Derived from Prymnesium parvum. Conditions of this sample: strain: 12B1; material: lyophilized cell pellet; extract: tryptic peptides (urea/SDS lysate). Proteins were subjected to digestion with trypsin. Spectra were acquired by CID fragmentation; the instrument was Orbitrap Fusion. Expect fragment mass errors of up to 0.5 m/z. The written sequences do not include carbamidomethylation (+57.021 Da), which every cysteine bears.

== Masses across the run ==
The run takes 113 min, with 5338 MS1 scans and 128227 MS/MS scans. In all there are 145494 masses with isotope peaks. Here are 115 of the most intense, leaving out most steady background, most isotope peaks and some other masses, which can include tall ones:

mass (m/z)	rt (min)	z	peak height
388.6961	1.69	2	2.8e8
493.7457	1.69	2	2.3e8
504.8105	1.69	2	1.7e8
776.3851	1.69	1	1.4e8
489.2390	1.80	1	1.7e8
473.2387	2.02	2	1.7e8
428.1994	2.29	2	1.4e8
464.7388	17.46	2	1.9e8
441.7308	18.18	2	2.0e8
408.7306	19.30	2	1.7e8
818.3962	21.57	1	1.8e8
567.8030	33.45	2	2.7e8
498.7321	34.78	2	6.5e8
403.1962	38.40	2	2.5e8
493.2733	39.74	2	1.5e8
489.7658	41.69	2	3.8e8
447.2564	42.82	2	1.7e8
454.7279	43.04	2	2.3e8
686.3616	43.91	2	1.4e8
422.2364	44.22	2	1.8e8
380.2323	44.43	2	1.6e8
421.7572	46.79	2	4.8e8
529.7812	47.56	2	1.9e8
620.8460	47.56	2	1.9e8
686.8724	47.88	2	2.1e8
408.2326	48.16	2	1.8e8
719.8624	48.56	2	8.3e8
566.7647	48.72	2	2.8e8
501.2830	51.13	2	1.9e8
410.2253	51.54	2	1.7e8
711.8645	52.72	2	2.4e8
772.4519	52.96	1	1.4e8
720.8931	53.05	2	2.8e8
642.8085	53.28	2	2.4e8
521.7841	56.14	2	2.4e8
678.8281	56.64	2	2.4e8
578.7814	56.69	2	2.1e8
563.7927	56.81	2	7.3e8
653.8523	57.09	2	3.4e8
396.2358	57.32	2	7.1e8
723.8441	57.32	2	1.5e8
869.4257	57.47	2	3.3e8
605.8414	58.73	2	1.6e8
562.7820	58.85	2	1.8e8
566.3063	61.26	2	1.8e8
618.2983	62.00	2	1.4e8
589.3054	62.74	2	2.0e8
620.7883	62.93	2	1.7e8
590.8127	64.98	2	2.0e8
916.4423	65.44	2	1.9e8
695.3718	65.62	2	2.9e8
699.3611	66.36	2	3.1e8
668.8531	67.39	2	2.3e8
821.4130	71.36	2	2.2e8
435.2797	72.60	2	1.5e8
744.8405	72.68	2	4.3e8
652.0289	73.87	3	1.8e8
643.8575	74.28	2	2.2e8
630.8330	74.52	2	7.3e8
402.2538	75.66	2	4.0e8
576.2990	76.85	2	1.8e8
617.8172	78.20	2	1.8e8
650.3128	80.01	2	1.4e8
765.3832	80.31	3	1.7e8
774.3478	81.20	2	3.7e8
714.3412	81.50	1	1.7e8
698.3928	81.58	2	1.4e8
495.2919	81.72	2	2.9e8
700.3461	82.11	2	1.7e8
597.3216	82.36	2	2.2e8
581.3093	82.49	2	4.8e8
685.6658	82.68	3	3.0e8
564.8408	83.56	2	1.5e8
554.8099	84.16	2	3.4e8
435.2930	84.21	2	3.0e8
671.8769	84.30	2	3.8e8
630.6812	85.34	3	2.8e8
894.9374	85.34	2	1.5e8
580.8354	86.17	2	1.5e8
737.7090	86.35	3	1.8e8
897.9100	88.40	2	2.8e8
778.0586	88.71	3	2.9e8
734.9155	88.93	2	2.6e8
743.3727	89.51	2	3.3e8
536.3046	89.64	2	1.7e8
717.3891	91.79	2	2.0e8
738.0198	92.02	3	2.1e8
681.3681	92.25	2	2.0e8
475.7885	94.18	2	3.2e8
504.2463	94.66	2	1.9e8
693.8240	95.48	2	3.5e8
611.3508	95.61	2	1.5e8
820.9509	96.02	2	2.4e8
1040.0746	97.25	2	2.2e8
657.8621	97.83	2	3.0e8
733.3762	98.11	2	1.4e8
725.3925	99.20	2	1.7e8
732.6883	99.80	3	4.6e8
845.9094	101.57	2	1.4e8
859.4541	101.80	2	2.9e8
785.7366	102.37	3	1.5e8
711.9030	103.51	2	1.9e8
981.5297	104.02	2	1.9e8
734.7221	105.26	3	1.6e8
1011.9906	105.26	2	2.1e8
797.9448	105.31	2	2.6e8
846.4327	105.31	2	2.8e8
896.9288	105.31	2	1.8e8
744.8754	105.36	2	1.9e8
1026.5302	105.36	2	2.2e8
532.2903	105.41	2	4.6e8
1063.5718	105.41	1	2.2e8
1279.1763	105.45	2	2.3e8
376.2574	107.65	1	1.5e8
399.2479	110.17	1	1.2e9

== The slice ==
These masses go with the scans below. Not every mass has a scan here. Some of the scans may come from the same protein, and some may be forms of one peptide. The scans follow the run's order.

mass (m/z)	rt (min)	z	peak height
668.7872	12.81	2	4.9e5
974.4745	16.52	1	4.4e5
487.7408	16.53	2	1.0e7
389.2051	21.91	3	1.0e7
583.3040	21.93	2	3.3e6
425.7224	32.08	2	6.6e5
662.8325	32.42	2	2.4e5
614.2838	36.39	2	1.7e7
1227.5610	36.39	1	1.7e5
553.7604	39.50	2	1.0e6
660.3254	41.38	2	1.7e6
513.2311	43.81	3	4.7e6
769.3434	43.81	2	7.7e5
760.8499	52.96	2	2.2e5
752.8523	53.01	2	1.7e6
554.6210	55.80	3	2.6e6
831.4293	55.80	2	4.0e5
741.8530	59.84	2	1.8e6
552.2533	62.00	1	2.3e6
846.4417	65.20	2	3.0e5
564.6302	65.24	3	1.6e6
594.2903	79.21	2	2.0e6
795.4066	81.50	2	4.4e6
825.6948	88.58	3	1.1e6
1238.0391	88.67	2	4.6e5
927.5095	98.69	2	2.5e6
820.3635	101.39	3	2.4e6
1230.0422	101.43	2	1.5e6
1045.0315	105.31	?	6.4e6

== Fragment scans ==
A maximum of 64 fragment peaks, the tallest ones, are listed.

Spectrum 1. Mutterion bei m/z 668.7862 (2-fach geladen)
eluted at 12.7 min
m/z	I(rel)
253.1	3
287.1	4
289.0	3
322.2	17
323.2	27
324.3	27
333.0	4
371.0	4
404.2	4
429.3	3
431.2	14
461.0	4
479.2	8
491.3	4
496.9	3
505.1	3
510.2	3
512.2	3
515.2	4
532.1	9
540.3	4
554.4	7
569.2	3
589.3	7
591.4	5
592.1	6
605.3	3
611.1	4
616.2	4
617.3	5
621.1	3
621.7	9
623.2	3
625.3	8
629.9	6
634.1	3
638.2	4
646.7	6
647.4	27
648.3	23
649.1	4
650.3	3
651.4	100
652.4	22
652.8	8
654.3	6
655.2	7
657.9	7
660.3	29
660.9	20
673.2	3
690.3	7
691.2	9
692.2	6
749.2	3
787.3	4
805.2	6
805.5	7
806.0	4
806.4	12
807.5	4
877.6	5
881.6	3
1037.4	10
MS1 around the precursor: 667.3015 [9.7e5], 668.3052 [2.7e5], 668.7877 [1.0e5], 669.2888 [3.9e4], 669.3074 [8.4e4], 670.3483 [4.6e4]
Matches:
1. ATQCAGTPACSGR (prob. 99%)
Ion assignments:
y4	479.2
b5-NH3	515.2
b5	532.1
b6	589.3
y6	647.4
b7-NH3	673.2
b7	690.3

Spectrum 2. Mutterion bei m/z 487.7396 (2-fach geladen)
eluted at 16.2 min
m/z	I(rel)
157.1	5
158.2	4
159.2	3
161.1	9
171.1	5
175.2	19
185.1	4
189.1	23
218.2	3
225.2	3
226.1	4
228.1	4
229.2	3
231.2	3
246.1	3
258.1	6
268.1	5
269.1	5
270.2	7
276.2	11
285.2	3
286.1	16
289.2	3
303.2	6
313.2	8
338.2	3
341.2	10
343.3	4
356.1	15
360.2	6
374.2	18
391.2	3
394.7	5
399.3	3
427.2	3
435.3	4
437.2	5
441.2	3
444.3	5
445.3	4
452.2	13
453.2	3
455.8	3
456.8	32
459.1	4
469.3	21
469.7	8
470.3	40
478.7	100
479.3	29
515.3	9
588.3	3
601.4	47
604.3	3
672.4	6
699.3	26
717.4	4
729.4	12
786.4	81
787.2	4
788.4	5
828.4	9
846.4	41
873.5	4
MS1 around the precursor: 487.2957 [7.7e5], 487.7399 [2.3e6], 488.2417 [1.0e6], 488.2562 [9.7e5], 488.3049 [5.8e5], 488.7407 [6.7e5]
Matches:
1. TSGGAPLDEK (prob. 99%)
Ion assignments:
a2	161.1
b2-H2O	171.1
b2	189.1
a3	218.2
b3-H2O	228.1
b3	246.1
y2-H2O	258.1
y2	276.2
b4-H2O	285.2
b4-NH3	286.1
b4	303.2
b5-H2O	356.1
b5	374.2
y3	391.2
y9²⁺	437.2
precursor-H2O²⁺	478.7
y5	601.4
y6	672.4
b8	699.3
y7	729.4
y8	786.4
y8 isotope	787.2
b9	828.4
y9	873.5

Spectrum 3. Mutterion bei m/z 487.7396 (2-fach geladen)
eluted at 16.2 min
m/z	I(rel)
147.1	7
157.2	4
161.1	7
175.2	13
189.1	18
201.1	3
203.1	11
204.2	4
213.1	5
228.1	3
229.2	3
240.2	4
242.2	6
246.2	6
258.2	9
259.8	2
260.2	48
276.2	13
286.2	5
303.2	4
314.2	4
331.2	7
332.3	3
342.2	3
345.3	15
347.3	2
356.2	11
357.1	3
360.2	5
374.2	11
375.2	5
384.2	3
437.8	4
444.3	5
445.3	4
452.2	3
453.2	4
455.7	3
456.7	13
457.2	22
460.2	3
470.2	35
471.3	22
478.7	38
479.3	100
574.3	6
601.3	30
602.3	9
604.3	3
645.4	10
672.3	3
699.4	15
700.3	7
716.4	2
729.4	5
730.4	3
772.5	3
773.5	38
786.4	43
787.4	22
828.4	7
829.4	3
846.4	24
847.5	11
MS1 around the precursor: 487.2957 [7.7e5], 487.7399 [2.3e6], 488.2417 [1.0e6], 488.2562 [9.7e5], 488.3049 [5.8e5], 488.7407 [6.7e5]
The same precursor as scan 2 and at about the same time. The peaks in common include scan 2's b5, b8, b9, y2, y5, y6, y7 and y8.
Matches:
1. TSGGAPLDEK (prob. 99%)
Ion assignments:
y1	147.1
a2	161.1
b2	189.1
b3-H2O	228.1
b3	246.2
y2-H2O	258.2
y2	276.2
b4	303.2
b5-H2O	356.2
b5-H2O isotope	357.1
b5	374.2
b6-H2O	453.2
precursor-H2O²⁺	478.7
y5	601.3
y5 isotope	602.3
y6	672.3
b8	699.4
b8 isotope	700.3
y7	729.4
y8	786.4
y8 isotope	787.4
b9	828.4
b9 isotope	829.4

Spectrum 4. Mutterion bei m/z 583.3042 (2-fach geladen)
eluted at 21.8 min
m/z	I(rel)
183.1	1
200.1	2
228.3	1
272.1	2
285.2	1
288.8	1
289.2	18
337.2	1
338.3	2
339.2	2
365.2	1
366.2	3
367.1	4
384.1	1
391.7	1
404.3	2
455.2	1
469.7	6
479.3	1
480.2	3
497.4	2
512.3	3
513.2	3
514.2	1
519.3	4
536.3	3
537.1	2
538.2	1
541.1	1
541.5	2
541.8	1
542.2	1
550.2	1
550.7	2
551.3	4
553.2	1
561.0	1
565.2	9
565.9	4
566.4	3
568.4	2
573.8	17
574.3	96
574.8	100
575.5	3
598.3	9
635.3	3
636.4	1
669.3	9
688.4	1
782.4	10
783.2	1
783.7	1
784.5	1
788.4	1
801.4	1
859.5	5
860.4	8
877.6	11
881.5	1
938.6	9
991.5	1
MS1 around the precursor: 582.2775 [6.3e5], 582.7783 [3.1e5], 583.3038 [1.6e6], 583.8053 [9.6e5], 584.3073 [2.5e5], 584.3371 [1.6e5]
Matches:
1. QVGVLAGHDNR (prob. 99%)
Ion assignments:
y2-NH3	272.1
y2	289.2
b4-H2O	366.2
b4-NH3	367.1
y9²⁺	469.7
b5-NH3	480.2
y10²⁺	519.3
b6-NH3	551.3
precursor-H2O²⁺	574.8
y5	598.3
y6	669.3
y7	782.4
b9-H2O	859.5
b9-NH3	860.4
b9	877.6
y9	938.6

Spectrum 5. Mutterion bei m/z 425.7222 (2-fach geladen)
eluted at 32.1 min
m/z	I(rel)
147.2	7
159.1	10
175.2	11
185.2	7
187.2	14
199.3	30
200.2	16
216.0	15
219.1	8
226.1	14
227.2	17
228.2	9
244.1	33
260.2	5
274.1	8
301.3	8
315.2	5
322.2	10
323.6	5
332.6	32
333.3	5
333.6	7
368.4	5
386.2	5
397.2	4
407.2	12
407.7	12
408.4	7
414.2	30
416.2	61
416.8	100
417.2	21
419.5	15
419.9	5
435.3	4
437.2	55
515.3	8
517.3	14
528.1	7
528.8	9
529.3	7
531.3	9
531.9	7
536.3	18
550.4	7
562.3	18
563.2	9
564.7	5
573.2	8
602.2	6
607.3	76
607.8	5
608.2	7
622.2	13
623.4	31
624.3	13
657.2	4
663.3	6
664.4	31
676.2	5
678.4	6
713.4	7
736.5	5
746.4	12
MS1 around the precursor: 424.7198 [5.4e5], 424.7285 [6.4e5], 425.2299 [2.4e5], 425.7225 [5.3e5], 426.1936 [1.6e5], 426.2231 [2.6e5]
Matches:
1. NEGIYVR (prob. 90%)
Ion assignments:
y1	175.2
a2	216.0
b2-H2O	226.1
b2-NH3	227.2
b2	244.1
y2	274.1
b3	301.3
a4	386.2
b4-NH3	397.2
b4	414.2
precursor-H2O²⁺	416.8
y3	437.2
y4	550.4
y5	607.3
b6	676.2

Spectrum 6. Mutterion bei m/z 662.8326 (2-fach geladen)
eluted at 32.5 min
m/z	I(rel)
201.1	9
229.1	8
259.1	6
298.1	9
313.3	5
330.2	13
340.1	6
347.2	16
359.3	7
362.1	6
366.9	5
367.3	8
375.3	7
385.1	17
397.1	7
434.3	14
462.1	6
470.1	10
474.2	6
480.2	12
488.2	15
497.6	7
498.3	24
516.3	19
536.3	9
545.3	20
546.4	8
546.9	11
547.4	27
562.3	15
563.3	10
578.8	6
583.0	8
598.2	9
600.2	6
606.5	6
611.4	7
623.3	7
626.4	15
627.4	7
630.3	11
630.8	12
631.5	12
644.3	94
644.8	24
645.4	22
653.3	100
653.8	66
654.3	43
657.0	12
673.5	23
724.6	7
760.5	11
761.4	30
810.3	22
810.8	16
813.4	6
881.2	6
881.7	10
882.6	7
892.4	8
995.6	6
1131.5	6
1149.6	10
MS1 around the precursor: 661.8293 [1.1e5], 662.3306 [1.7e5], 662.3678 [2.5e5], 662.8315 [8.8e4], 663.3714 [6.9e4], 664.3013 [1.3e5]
Matches:
1. EAEIAHQAALDR with an M+1 precursor (prob. 99%)
Ion assignments:
b2	201.1
b3	330.2
y4	474.2
y5	545.3
y5 isotope	546.4
y10²⁺	562.3
y11²⁺	598.2
precursor-H2O²⁺	653.3
y6	673.5
b7-H2O	761.4
y7	810.3
y8	881.7
y8 isotope	882.6
b11-H2O	1131.5
b11	1149.6

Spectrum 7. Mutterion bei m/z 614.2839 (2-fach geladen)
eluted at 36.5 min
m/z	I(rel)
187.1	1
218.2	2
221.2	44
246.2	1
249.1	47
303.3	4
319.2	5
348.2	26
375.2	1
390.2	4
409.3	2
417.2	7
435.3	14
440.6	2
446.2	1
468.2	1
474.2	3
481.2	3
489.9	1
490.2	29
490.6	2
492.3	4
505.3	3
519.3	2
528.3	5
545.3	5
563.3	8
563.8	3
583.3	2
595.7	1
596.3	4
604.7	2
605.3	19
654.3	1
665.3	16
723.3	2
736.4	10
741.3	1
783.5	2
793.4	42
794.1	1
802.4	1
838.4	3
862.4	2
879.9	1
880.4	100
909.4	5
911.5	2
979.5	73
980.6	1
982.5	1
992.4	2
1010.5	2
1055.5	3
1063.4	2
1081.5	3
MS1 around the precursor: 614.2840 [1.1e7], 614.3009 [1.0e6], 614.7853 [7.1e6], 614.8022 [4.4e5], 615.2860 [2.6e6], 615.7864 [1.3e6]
Matches:
1. TFVSGACDATAK (prob. 99%)
Ion assignments:
y2	218.2
a2	221.2
b2	249.1
y3	319.2
b3	348.2
y4	390.2
b4-H2O	417.2
b4	435.3
b5-H2O	474.2
y10-H2O²⁺	481.2
y10²⁺	490.2
b5	492.3
y5	505.3
b6-H2O	545.3
b6	563.3
y11²⁺	563.8
precursor-H2O²⁺	605.3
y6	665.3
b7	723.3
y7	736.4
y8	793.4
b8	838.4
y9-H2O	862.4
y9	880.4
b9	909.4
y10	979.5
y10 isotope	980.6
b10	1010.5
b11-H2O	1063.4
b11	1081.5

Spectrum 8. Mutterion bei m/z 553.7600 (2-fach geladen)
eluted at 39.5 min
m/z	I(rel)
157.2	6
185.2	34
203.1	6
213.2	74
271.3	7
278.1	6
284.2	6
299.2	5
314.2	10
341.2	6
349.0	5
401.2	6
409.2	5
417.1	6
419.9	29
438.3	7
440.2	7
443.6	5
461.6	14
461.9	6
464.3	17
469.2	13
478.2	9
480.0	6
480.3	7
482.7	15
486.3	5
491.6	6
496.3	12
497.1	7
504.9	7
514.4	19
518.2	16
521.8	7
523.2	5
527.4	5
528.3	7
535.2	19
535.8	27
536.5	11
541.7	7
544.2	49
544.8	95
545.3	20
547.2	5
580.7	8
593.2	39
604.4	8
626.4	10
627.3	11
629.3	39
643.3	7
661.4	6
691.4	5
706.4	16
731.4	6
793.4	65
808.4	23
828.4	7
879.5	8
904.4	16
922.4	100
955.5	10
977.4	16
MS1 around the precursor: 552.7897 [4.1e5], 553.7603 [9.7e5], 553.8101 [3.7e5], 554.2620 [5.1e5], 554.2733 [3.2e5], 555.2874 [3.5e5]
Matches:
1. ALESLEDSDK (prob. 99%)
Ion assignments:
a2	157.2
b2	185.2
b3	314.2
b4	401.2
y8²⁺	461.9
y4	464.3
b5-H2O	496.3
b5	514.4
precursor-H2O²⁺	544.8
y5	593.2
b6	643.3
y6	706.4
y7	793.4
y8-H2O	904.4
y8	922.4

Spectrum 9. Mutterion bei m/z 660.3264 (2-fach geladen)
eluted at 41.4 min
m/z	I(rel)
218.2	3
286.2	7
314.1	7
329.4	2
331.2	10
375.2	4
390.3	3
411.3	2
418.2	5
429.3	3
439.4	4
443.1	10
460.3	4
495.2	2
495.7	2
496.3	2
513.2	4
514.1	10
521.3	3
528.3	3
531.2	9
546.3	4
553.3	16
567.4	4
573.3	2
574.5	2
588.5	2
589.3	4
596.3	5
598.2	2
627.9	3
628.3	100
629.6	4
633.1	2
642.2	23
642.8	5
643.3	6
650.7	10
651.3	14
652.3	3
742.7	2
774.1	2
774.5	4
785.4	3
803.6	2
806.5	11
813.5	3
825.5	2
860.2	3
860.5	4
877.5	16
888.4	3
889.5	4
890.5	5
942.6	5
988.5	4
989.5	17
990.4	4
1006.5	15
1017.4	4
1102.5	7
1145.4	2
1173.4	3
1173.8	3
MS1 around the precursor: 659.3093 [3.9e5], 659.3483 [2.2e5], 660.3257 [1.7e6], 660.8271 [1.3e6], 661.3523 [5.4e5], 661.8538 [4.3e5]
Matches:
1. (+42.01)-GDVEAM(+15.99)KAEIAK (prob. 99%)
Ion assignments:
y2	218.2
a3	286.2
y3	331.2
b4	443.1
y4	460.3
y5-H2O	513.2
b5	514.1
y5	531.2
y10²⁺	553.3
precursor-H2O²⁺	651.3
y7	806.5
y8	877.5
y9-H2O	988.5
b9	989.5
b9 isotope	990.4
y9	1006.5
b10	1102.5
b11	1173.4

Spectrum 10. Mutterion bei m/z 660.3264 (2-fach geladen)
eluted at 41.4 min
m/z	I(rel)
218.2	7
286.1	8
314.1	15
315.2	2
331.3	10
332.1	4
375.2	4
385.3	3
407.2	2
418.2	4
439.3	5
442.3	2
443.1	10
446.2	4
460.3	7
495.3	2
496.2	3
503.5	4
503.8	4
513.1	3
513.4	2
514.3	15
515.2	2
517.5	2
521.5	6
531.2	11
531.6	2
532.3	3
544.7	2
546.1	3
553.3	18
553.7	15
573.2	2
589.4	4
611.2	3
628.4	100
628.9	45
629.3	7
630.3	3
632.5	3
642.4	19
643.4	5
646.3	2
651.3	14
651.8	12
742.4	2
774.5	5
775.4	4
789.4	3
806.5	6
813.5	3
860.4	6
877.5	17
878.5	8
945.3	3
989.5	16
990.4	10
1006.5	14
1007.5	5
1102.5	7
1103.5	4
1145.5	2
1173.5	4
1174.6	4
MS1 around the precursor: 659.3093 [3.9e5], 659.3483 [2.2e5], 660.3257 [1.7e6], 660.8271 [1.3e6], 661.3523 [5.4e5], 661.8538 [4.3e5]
The same precursor as scan 9 and at about the same time. Shared peaks include scan 9's y2, y3, y4, y5, y7, y8, y9 and y10²⁺.
Matches:
1. (+42.01)-GDVEAM(+15.99)KAEIAK (prob. 99%)
Ion assignments:
y2	218.2
a3	286.1
b3	314.1
y3	331.3
y8²⁺	439.3
y4-H2O	442.3
b4	443.1
y4	460.3
b5-H2O	496.2
y9²⁺	503.8
b5	514.3
b5 isotope	515.2
y5	531.2
y10²⁺	553.3
y6-NH3	642.4
precursor-H2O²⁺	651.3
y7	806.5
b8	860.4
y8	877.5
y8 isotope	878.5
b9	989.5
b9 isotope	990.4
y9	1006.5
y9 isotope	1007.5
b10	1102.5
b10 isotope	1103.5
b11	1173.5

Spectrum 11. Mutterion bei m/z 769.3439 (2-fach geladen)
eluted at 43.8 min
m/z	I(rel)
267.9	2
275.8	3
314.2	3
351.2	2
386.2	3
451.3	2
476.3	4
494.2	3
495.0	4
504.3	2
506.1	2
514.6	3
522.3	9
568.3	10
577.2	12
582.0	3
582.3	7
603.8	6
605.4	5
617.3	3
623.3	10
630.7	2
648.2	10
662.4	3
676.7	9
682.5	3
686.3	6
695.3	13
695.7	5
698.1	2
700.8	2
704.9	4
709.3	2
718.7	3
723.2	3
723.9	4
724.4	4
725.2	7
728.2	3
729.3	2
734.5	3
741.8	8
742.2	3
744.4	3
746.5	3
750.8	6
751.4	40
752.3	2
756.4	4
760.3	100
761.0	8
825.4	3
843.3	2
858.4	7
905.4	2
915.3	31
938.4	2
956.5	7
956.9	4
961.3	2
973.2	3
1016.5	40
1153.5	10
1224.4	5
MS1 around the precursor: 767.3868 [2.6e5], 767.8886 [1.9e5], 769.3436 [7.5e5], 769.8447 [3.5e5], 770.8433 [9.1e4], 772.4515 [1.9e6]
Matches:
1. ELAAHTGYLSCCR (prob. 99%)
Ion assignments:
b3	314.2
a5	494.2
y3	495.0
b5-H2O	504.3
b5	522.3
y9-H2O²⁺	568.3
y9²⁺	577.2
y4	582.3
b6	623.3
y11²⁺	648.2
b7-H2O	662.4
y5	695.3
y12²⁺	704.9
precursor-H2O²⁺	760.3
b8-H2O	825.4
y6	858.4
y7	915.3
b9	956.5
y8	1016.5
y9	1153.5
y10	1224.4

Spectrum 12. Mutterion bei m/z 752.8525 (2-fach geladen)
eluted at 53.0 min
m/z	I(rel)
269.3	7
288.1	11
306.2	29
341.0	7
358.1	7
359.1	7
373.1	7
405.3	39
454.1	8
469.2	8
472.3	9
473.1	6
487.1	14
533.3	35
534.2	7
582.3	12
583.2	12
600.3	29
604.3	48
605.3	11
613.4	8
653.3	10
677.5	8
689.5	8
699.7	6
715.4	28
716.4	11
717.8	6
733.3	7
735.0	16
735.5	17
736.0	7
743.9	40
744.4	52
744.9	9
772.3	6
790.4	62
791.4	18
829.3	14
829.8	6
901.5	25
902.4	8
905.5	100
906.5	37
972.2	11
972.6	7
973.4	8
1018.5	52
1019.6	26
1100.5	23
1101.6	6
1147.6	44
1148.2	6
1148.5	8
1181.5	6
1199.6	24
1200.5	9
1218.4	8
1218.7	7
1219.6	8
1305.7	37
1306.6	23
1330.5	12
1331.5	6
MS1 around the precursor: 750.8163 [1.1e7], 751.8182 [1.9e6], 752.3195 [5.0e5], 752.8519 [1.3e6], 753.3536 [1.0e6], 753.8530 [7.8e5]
Matches:
1. AQSAEIDGEAQVMR (prob. 99%)
Ion assignments:
y2-H2O	288.1
y2	306.2
b4	358.1
y3	405.3
b5-H2O	469.2
b5	487.1
y4	533.3
y4 isotope	534.2
b6-H2O	582.3
b6	600.3
y5	604.3
y5 isotope	605.3
y12²⁺	653.3
b7	715.4
y6	733.3
precursor-H2O²⁺	743.9
y7	790.4
y7 isotope	791.4
b9	901.5
b9 isotope	902.4
y8	905.5
y8 isotope	906.5
b10	972.6
y9	1018.5
y9 isotope	1019.6
b11	1100.5
b11 isotope	1101.6
y10	1147.6
b12-H2O	1181.5
b12	1199.6
b12 isotope	1200.5
y11	1218.7
y12	1305.7
y12 isotope	1306.6
b13	1330.5
b13 isotope	1331.5

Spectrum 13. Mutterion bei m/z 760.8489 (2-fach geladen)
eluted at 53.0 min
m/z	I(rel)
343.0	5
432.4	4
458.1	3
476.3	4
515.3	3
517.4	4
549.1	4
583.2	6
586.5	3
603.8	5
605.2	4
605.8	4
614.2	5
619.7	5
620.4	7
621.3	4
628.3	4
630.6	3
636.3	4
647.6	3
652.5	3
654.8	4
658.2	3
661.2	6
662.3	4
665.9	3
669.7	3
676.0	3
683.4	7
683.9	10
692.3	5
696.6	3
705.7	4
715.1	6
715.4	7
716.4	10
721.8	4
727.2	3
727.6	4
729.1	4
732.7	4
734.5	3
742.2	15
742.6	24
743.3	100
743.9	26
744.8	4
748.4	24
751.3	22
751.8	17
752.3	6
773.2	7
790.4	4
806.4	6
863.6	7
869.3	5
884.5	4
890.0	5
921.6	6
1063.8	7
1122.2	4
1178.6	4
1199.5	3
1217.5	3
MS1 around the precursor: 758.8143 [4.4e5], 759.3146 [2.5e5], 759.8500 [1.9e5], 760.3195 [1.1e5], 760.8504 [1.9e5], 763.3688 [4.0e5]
Against scan 12, this peptide measures about 15.99 Da heavier. Recurring here: scan 12's b7 and b12. Shifted by that mass: scan 12's y5 to 620.4, y7 to 806.4.
Matches:
1. AQSAEIDGEAQVM(+15.99)R (prob. 90%)
Ion assignments:
y5	620.4
b7	715.4
y13-H2O²⁺	716.4
precursor-H2O²⁺	751.8
y7	806.4
b9-NH3	884.5
b12	1199.5

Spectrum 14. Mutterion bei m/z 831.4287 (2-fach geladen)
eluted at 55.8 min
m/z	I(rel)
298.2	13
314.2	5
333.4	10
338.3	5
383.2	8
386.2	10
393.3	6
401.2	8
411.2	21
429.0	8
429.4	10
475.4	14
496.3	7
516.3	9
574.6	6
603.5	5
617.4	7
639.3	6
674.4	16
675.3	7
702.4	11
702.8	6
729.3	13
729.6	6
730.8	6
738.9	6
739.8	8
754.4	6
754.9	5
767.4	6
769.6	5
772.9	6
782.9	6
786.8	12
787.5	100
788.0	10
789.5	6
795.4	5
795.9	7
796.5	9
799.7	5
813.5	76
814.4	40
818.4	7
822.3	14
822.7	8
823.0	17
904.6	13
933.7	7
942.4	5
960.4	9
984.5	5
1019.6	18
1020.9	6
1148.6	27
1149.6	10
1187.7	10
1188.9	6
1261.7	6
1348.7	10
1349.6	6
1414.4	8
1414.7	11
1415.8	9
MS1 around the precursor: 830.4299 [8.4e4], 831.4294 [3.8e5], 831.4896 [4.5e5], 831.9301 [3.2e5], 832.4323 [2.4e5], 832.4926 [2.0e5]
Relative to scan 8, the neutral mass is about 555.34 Da heavier. Shared peaks include scan 8's b3 and b4. Shifted by that mass: that scan's y4 to 1019.6 (y10 here), y5 to 1148.6 (y11 here), y6 to 1261.7 (y12 here), y7 to 1348.7 (y13 here).
Matches:
1. ALESLEDSDKVGAVTK (prob. 99%)
Ion assignments:
b3	314.2
b4-H2O	383.2
b4	401.2
y5	475.4
b5-H2O	496.3
y7	702.4
y15²⁺	795.9
precursor-H2O²⁺	822.3
y9	904.6
b9-H2O	942.4
b9	960.4
y10	1019.6
y11	1148.6
y11 isotope	1149.6
b11	1187.7
y12	1261.7
y13	1348.7
y13 isotope	1349.6
b14	1414.7
b14 isotope	1415.8

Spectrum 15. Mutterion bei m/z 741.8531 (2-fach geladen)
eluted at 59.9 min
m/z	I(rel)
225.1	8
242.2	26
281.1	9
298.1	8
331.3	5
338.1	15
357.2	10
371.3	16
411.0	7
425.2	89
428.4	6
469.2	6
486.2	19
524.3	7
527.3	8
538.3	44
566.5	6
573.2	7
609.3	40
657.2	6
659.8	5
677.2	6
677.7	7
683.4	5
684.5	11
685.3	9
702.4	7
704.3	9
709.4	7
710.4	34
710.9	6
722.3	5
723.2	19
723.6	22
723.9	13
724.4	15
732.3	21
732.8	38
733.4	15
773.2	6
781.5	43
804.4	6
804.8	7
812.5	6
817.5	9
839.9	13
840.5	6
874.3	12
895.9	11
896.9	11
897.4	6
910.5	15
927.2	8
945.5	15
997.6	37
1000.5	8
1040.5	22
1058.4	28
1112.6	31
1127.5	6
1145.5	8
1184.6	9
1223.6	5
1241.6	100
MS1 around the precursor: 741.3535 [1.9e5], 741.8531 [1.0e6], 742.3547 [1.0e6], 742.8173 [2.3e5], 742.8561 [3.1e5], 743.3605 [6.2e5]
Matches:
1. LQEDSEATALSYR (prob. 99%)
Ion assignments:
b2-NH3	225.1
b2	242.2
y2	338.1
b3	371.3
y3	425.2
b4-NH3	469.2
b4	486.2
y4	538.3
b5	573.2
y5	609.3
b6	702.4
y6	710.4
precursor-H2O²⁺	732.8
b7	773.2
y7	781.5
b8	874.3
y8	910.5
b9	945.5
y9	997.6
b10-H2O	1040.5
b10	1058.4
y10	1112.6
b11-H2O	1127.5
b11	1145.5
y11-H2O	1223.6
y11	1241.6

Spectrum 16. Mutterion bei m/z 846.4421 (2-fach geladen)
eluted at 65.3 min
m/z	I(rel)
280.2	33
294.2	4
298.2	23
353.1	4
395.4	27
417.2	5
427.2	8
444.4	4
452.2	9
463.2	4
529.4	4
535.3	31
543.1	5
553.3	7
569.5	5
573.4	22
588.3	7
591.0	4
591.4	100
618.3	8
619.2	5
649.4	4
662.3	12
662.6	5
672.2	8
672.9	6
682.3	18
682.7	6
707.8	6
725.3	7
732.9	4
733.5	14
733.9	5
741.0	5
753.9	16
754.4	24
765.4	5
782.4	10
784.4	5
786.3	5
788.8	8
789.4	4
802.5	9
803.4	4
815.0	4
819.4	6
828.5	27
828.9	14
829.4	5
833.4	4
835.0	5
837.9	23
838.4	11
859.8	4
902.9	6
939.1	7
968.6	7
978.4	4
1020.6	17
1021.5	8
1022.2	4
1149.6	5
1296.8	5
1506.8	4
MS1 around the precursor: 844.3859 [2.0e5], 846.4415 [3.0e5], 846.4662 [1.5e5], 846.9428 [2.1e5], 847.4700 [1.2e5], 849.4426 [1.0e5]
Matches:
1. NAPLFEPVVHSTQRP (prob. 90%)
Ion assignments:
b5	543.1
y5	588.3
b6	672.2
y6	725.3
y13²⁺	754.4
precursor-NH3²⁺	838.4
y9	1020.6
y9 isotope	1021.5
y10	1149.6
y11	1296.8
y13	1506.8

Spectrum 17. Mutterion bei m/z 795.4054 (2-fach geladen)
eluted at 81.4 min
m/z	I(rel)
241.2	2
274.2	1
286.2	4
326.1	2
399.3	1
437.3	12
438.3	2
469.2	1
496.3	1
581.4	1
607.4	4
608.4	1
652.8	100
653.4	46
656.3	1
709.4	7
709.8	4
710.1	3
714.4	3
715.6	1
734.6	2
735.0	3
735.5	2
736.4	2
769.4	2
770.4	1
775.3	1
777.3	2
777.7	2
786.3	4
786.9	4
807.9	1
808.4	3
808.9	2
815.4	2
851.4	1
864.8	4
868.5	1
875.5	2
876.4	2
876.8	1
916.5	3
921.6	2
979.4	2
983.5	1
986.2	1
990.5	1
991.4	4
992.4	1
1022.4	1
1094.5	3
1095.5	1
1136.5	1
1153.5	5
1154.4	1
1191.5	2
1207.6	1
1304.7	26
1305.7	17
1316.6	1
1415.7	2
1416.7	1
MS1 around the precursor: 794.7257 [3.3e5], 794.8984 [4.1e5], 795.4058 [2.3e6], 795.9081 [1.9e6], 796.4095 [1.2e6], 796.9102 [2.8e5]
Compared with scan 5, this peptide measures about 739.37 Da heavier. The peaks in common include scan 5's y3 and y5. Shifted by that mass: that scan's b2 to 983.5 (b9 here), b4 to 1153.5 (b11 here).
Matches:
1. TAIPLDENEGIYVR (prob. 99%)
Ion assignments:
b3	286.2
y3	437.3
y3 isotope	438.3
y5	607.4
y5 isotope	608.4
y11²⁺	652.8
y12²⁺	709.4
y6	736.4
precursor-H2O²⁺	786.3
y8	979.4
b9	983.5
y9	1094.5
y9 isotope	1095.5
b11	1153.5
b11 isotope	1154.4
y11	1304.7
y11 isotope	1305.7

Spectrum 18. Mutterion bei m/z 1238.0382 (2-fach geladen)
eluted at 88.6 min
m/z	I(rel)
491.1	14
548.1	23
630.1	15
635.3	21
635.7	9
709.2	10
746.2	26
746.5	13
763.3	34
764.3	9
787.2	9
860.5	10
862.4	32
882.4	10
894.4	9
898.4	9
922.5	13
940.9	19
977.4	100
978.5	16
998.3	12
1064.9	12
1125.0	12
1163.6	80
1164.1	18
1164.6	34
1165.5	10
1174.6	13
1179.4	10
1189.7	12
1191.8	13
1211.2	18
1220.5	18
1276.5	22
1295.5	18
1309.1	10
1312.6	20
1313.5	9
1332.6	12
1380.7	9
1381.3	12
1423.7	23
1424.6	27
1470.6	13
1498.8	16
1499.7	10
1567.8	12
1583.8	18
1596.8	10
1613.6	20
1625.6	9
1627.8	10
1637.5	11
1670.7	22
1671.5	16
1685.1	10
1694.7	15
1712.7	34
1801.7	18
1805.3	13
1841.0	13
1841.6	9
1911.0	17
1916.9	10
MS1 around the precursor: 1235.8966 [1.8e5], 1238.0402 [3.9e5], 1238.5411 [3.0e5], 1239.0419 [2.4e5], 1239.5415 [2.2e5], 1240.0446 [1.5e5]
Matches:
1. ILTSSGDMSCM(+15.99)LWDVQSGSQEK (prob. 98%)
Ion assignments:
y5	548.1
y6	635.3
y7	763.3
y7 isotope	764.3
y8	862.4
y9	977.4
y9 isotope	978.5
y20²⁺	1125.0
y10	1163.6
y11	1276.5
b12	1312.6
b12 isotope	1313.5
y12	1423.7
a13	1470.6
y13	1583.8
b14	1613.6
y14	1670.7
y14 isotope	1671.5
b15-H2O	1694.7
b15	1712.7
y15	1801.7
y16	1916.9

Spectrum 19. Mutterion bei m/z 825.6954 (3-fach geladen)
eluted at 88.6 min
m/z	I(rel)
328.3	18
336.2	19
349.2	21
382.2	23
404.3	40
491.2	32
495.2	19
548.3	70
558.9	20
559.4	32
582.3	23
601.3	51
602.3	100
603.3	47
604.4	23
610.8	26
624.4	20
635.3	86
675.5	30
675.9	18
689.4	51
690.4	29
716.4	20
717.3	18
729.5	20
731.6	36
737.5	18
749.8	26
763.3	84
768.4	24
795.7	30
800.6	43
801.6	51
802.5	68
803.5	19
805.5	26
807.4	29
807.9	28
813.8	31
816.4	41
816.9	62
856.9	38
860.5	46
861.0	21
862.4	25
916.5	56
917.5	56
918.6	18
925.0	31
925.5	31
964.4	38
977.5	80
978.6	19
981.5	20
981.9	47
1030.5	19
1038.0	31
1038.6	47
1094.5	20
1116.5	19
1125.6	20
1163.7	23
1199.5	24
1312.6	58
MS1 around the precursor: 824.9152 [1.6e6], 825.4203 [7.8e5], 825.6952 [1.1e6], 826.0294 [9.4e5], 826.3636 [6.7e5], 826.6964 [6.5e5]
Same neutral mass as scan 18, at another charge and at about the same time. A modification may sit on another residue here, which would move the fragments between the two sites. The peaks in common include that scan's b12, y5, y6, y7, y8 and y9.
Matches:
1. ILTSSGDM(+15.99)SCMLWDVQSGSQEK (prob. 60%)
2. ILTSSGDMSCM(+15.99)LWDVQSGSQEK (prob. 40%)
Ion assignments under the best match:
b3	328.3
y7²⁺	382.2
y3	404.3
y4	491.2
y5	548.3
b6	559.4
y10²⁺	582.3
y6	635.3
b13²⁺	749.8
y7	763.3
b14²⁺	807.4
b15²⁺	856.9
y8	862.4
b17²⁺	964.4
y9	977.5
y9 isotope	978.6
b11	1199.5
b12	1312.6

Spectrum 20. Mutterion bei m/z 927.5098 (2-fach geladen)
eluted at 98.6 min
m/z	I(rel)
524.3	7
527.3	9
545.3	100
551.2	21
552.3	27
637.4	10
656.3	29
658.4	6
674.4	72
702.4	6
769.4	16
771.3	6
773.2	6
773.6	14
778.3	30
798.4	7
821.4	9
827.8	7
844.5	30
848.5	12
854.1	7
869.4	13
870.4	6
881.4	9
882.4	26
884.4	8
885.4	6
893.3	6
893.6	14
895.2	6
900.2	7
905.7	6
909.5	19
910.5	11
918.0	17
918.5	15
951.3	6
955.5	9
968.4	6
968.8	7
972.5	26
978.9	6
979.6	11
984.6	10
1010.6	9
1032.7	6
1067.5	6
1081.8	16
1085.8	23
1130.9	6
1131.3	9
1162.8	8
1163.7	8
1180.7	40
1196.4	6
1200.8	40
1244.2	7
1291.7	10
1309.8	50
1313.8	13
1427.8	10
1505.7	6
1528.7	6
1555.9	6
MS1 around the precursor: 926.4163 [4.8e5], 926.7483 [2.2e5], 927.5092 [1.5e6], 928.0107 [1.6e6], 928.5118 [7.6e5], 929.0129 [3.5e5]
Matches:
1. LVLTNIDIQAVEPVDSK (prob. 99%)
Ion assignments:
b5-NH3	524.3
y5-H2O	527.3
y5	545.3
b6-NH3	637.4
y6-H2O	656.3
y6	674.4
b7	769.4
y7	773.6
y8	844.5
precursor-H2O²⁺	918.5
y9-NH3	955.5
y9	972.5
b9	1010.6
b10	1081.8
y10	1085.8
b11-H2O	1162.8
b11-NH3	1163.7
b11	1180.7
y11	1200.8
b12	1309.8
y12	1313.8
y13	1427.8

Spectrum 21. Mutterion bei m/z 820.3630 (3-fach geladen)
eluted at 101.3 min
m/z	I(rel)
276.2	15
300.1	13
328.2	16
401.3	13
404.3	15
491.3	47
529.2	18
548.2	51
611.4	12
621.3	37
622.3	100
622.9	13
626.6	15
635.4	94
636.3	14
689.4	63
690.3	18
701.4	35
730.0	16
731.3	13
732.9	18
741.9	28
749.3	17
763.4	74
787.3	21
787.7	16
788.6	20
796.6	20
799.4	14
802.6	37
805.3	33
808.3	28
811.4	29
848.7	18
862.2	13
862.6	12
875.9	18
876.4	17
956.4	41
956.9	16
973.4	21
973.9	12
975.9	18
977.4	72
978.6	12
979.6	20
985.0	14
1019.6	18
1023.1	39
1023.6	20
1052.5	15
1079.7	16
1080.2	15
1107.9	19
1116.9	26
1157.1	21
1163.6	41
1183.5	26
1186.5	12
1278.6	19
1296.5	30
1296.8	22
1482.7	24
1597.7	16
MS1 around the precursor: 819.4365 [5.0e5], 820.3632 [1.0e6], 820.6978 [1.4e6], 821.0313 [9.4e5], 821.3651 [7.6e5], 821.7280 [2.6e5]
Against scan 18, this peptide measures about 15.99 Da lighter. The peaks in common include scan 18's y5, y6, y7, y8, y9 and y10. Shifted by that mass, divided by the ion's charge: that scan's b12 to 1296.5, b14 to 1597.7, y20²⁺ to 1116.9.
Matches:
1. ILTSSGDMSCMLWDVQSGSQEK (prob. 99%)
Ion assignments:
y2	276.2
b3	328.2
y3	404.3
y4	491.3
y5	548.2
y6	635.4
y6 isotope	636.3
b13-H2O²⁺	732.9
b13²⁺	741.9
y7	763.4
b14²⁺	799.4
b8	805.3
y8	862.6
b17²⁺	956.4
b18-H2O²⁺	975.9
y9	977.4
y9 isotope	978.6
y17²⁺	979.6
b18²⁺	985.0
b19-H2O²⁺	1019.6
y18²⁺	1023.1
b10	1052.5
y20²⁺	1116.9
b21²⁺	1157.1
y10	1163.6
b11	1183.5
b12-H2O	1278.6
b12	1296.5
b13	1482.7
b14	1597.7

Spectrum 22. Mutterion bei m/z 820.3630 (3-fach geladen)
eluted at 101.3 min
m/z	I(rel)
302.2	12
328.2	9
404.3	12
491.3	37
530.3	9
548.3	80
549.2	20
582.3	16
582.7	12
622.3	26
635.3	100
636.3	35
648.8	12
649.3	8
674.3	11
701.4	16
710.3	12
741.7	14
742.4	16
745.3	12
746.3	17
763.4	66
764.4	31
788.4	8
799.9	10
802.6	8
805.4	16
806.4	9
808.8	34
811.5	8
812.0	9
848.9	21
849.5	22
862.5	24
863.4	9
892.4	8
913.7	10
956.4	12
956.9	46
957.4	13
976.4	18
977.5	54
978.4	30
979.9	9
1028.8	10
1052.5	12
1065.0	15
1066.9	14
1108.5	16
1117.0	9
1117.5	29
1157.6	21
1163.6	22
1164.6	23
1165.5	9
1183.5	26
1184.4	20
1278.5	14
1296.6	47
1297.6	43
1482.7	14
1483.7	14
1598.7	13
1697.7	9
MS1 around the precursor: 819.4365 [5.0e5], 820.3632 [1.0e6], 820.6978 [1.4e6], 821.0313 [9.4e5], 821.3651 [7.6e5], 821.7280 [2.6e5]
The same precursor as scan 21 and at about the same time. Shared peaks include that scan's y5, y6, y7, y8, y9, y10, y17²⁺ and y20²⁺.
Matches:
1. ILTSSGDMSCMLWDVQSGSQEK (prob. 99%)
Ion assignments:
b3	328.2
y3	404.3
y4	491.3
y5-H2O	530.3
y5	548.3
y5 isotope	549.2
y10²⁺	582.3
y6	635.3
y6 isotope	636.3
b12²⁺	648.8
b7	674.3
b13²⁺	741.7
y7-H2O	745.3
y7-NH3	746.3
y7	763.4
y7 isotope	764.4
b8	805.4
b8 isotope	806.4
b15²⁺	848.9
y8	862.5
y8 isotope	863.4
b9	892.4
b17²⁺	956.4
y9	977.5
y9 isotope	978.4
y17²⁺	979.9
b10	1052.5
y19²⁺	1066.9
y20²⁺	1117.0
y10	1163.6
y21-H2O²⁺	1164.6
b11	1183.5
b11 isotope	1184.4
b12-H2O	1278.5
b12	1296.6
b12 isotope	1297.6
b13	1482.7
b13 isotope	1483.7

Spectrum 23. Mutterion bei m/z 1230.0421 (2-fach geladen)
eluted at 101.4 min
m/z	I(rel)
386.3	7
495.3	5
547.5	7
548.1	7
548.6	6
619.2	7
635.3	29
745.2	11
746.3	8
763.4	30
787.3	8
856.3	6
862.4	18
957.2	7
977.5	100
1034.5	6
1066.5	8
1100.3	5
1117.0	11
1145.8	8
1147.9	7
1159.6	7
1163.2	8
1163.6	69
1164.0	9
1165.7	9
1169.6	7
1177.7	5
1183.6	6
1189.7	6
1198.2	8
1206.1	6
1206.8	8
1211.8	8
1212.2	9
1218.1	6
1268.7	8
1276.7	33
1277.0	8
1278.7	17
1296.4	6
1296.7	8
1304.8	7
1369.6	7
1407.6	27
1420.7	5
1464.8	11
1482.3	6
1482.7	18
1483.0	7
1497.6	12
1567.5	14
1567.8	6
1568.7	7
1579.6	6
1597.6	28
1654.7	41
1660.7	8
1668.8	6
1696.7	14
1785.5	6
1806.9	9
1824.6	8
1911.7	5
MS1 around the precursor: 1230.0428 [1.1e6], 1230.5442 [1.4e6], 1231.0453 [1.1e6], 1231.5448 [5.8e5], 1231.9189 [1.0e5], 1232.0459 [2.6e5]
Same neutral mass as scan 21, in a different charge state and at about the same time. Shared peaks include that scan's b13, b14, y6, y7, y8, y9, y10 and y20²⁺.
Matches:
1. ILTSSGDMSCMLWDVQSGSQEK (prob. 99%)
Ion assignments:
y3-H2O	386.3
y6	635.3
y7	763.4
b8-H2O	787.3
y8	862.4
y9	977.5
b10-H2O	1034.5
y19²⁺	1066.5
y20²⁺	1117.0
y10	1163.6
b11	1183.6
y11	1276.7
b12-H2O	1278.7
b12	1296.7
y12	1407.6
b13	1482.7
y13	1567.5
b14-H2O	1579.6
b14	1597.6
y14	1654.7
a15	1668.8
b15	1696.7
b16-H2O	1806.9
b17	1911.7

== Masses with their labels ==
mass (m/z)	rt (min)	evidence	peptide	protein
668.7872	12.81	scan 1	ATQCAGTPACSGR	EGF-like domain-containing protein (A0AB34JZT0)
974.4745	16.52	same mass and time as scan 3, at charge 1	TSGGAPLDEK	Guanine nucleotide-binding protein subunit beta (A0AB34J882)
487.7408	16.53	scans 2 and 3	TSGGAPLDEK	Guanine nucleotide-binding protein subunit beta (A0AB34J882)
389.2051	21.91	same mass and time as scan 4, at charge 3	QVGVLAGHDNR	Guanine nucleotide-binding protein subunit beta (A0AB34J882)
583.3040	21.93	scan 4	QVGVLAGHDNR	Guanine nucleotide-binding protein subunit beta (A0AB34J882)
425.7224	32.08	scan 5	NEGIYVR	Major vault protein (A0AB34JZD3)
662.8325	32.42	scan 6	EAEIAHQAALDR with an M+1 precursor	Major vault protein (A0AB34JZD3)
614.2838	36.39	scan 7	TFVSGACDATAK	Guanine nucleotide-binding protein subunit beta (A0AB34J882)
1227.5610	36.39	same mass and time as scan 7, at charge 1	TFVSGACDATAK	Guanine nucleotide-binding protein subunit beta (A0AB34J882)
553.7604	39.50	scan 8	ALESLEDSDK	Major vault protein (A0AB34JZD3)
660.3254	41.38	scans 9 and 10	(+42.01)-GDVEAM(+15.99)KAEIAK	Guanine nucleotide-binding protein subunit beta (A0AB34J882)
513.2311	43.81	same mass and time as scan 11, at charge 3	ELAAHTGYLSCCR	Guanine nucleotide-binding protein subunit beta (A0AB34J882)
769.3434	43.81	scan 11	ELAAHTGYLSCCR	Guanine nucleotide-binding protein subunit beta (A0AB34J882)
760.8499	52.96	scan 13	AQSAEIDGEAQVM(+15.99)R	Major vault protein (A0AB34JZD3)
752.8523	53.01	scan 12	AQSAEIDGEAQVMR	Major vault protein (A0AB34JZD3)
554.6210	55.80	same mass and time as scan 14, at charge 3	ALESLEDSDKVGAVTK	Major vault protein (A0AB34JZD3)
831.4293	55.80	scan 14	ALESLEDSDKVGAVTK	Major vault protein (A0AB34JZD3)
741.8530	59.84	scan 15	LQEDSEATALSYR	RNA-binding S4 domain-containing protein (A0AB34IQH3)
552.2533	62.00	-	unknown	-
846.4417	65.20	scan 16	NAPLFEPVVHSTQRP	EGF-like domain-containing protein (A0AB34JZT0)
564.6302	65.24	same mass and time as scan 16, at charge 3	NAPLFEPVVHSTQRP	EGF-like domain-containing protein (A0AB34JZT0)
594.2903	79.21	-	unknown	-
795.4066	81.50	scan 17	TAIPLDENEGIYVR	Major vault protein (A0AB34JZD3)
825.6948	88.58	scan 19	ILTSSGDM(+15.99)SCMLWDVQSGSQEK (site uncertain)	Guanine nucleotide-binding protein subunit beta (A0AB34J882)
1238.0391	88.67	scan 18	ILTSSGDMSCM(+15.99)LWDVQSGSQEK	Guanine nucleotide-binding protein subunit beta (A0AB34J882)
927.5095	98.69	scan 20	LVLTNIDIQAVEPVDSK	Major vault protein (A0AB34JZD3)
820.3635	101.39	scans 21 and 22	ILTSSGDMSCMLWDVQSGSQEK	Guanine nucleotide-binding protein subunit beta (A0AB34J882)
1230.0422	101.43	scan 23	ILTSSGDMSCMLWDVQSGSQEK	Guanine nucleotide-binding protein subunit beta (A0AB34J882)
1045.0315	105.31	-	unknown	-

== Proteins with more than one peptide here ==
- Scans 1 and 16: 2 peptides of EGF-like domain-containing protein (AB1Y20_015104, A0AB34JZT0). These scans cover residues 215-227 and 413-427 of its 427 residues.
- Scans 2, 3, 4, 7, 9, 10, 11, 18, 19, 21, 22 and 23: 6 peptides of Guanine nucleotide-binding protein subunit beta (AB1Y20_002127, A0AB34J882). These scans cover residues 2-13, 19-28, 134-146, 153-174, 194-205 and 300-310 of its 336 residues.
- Scans 5, 6, 8, 12, 13, 14, 17 and 20: 7 peptides of Major vault protein (AB1Y20_020887, A0AB34JZD3). These scans cover residues 367-382, 410-423, 649-665, 746-759 and 783-794 of its 870 residues.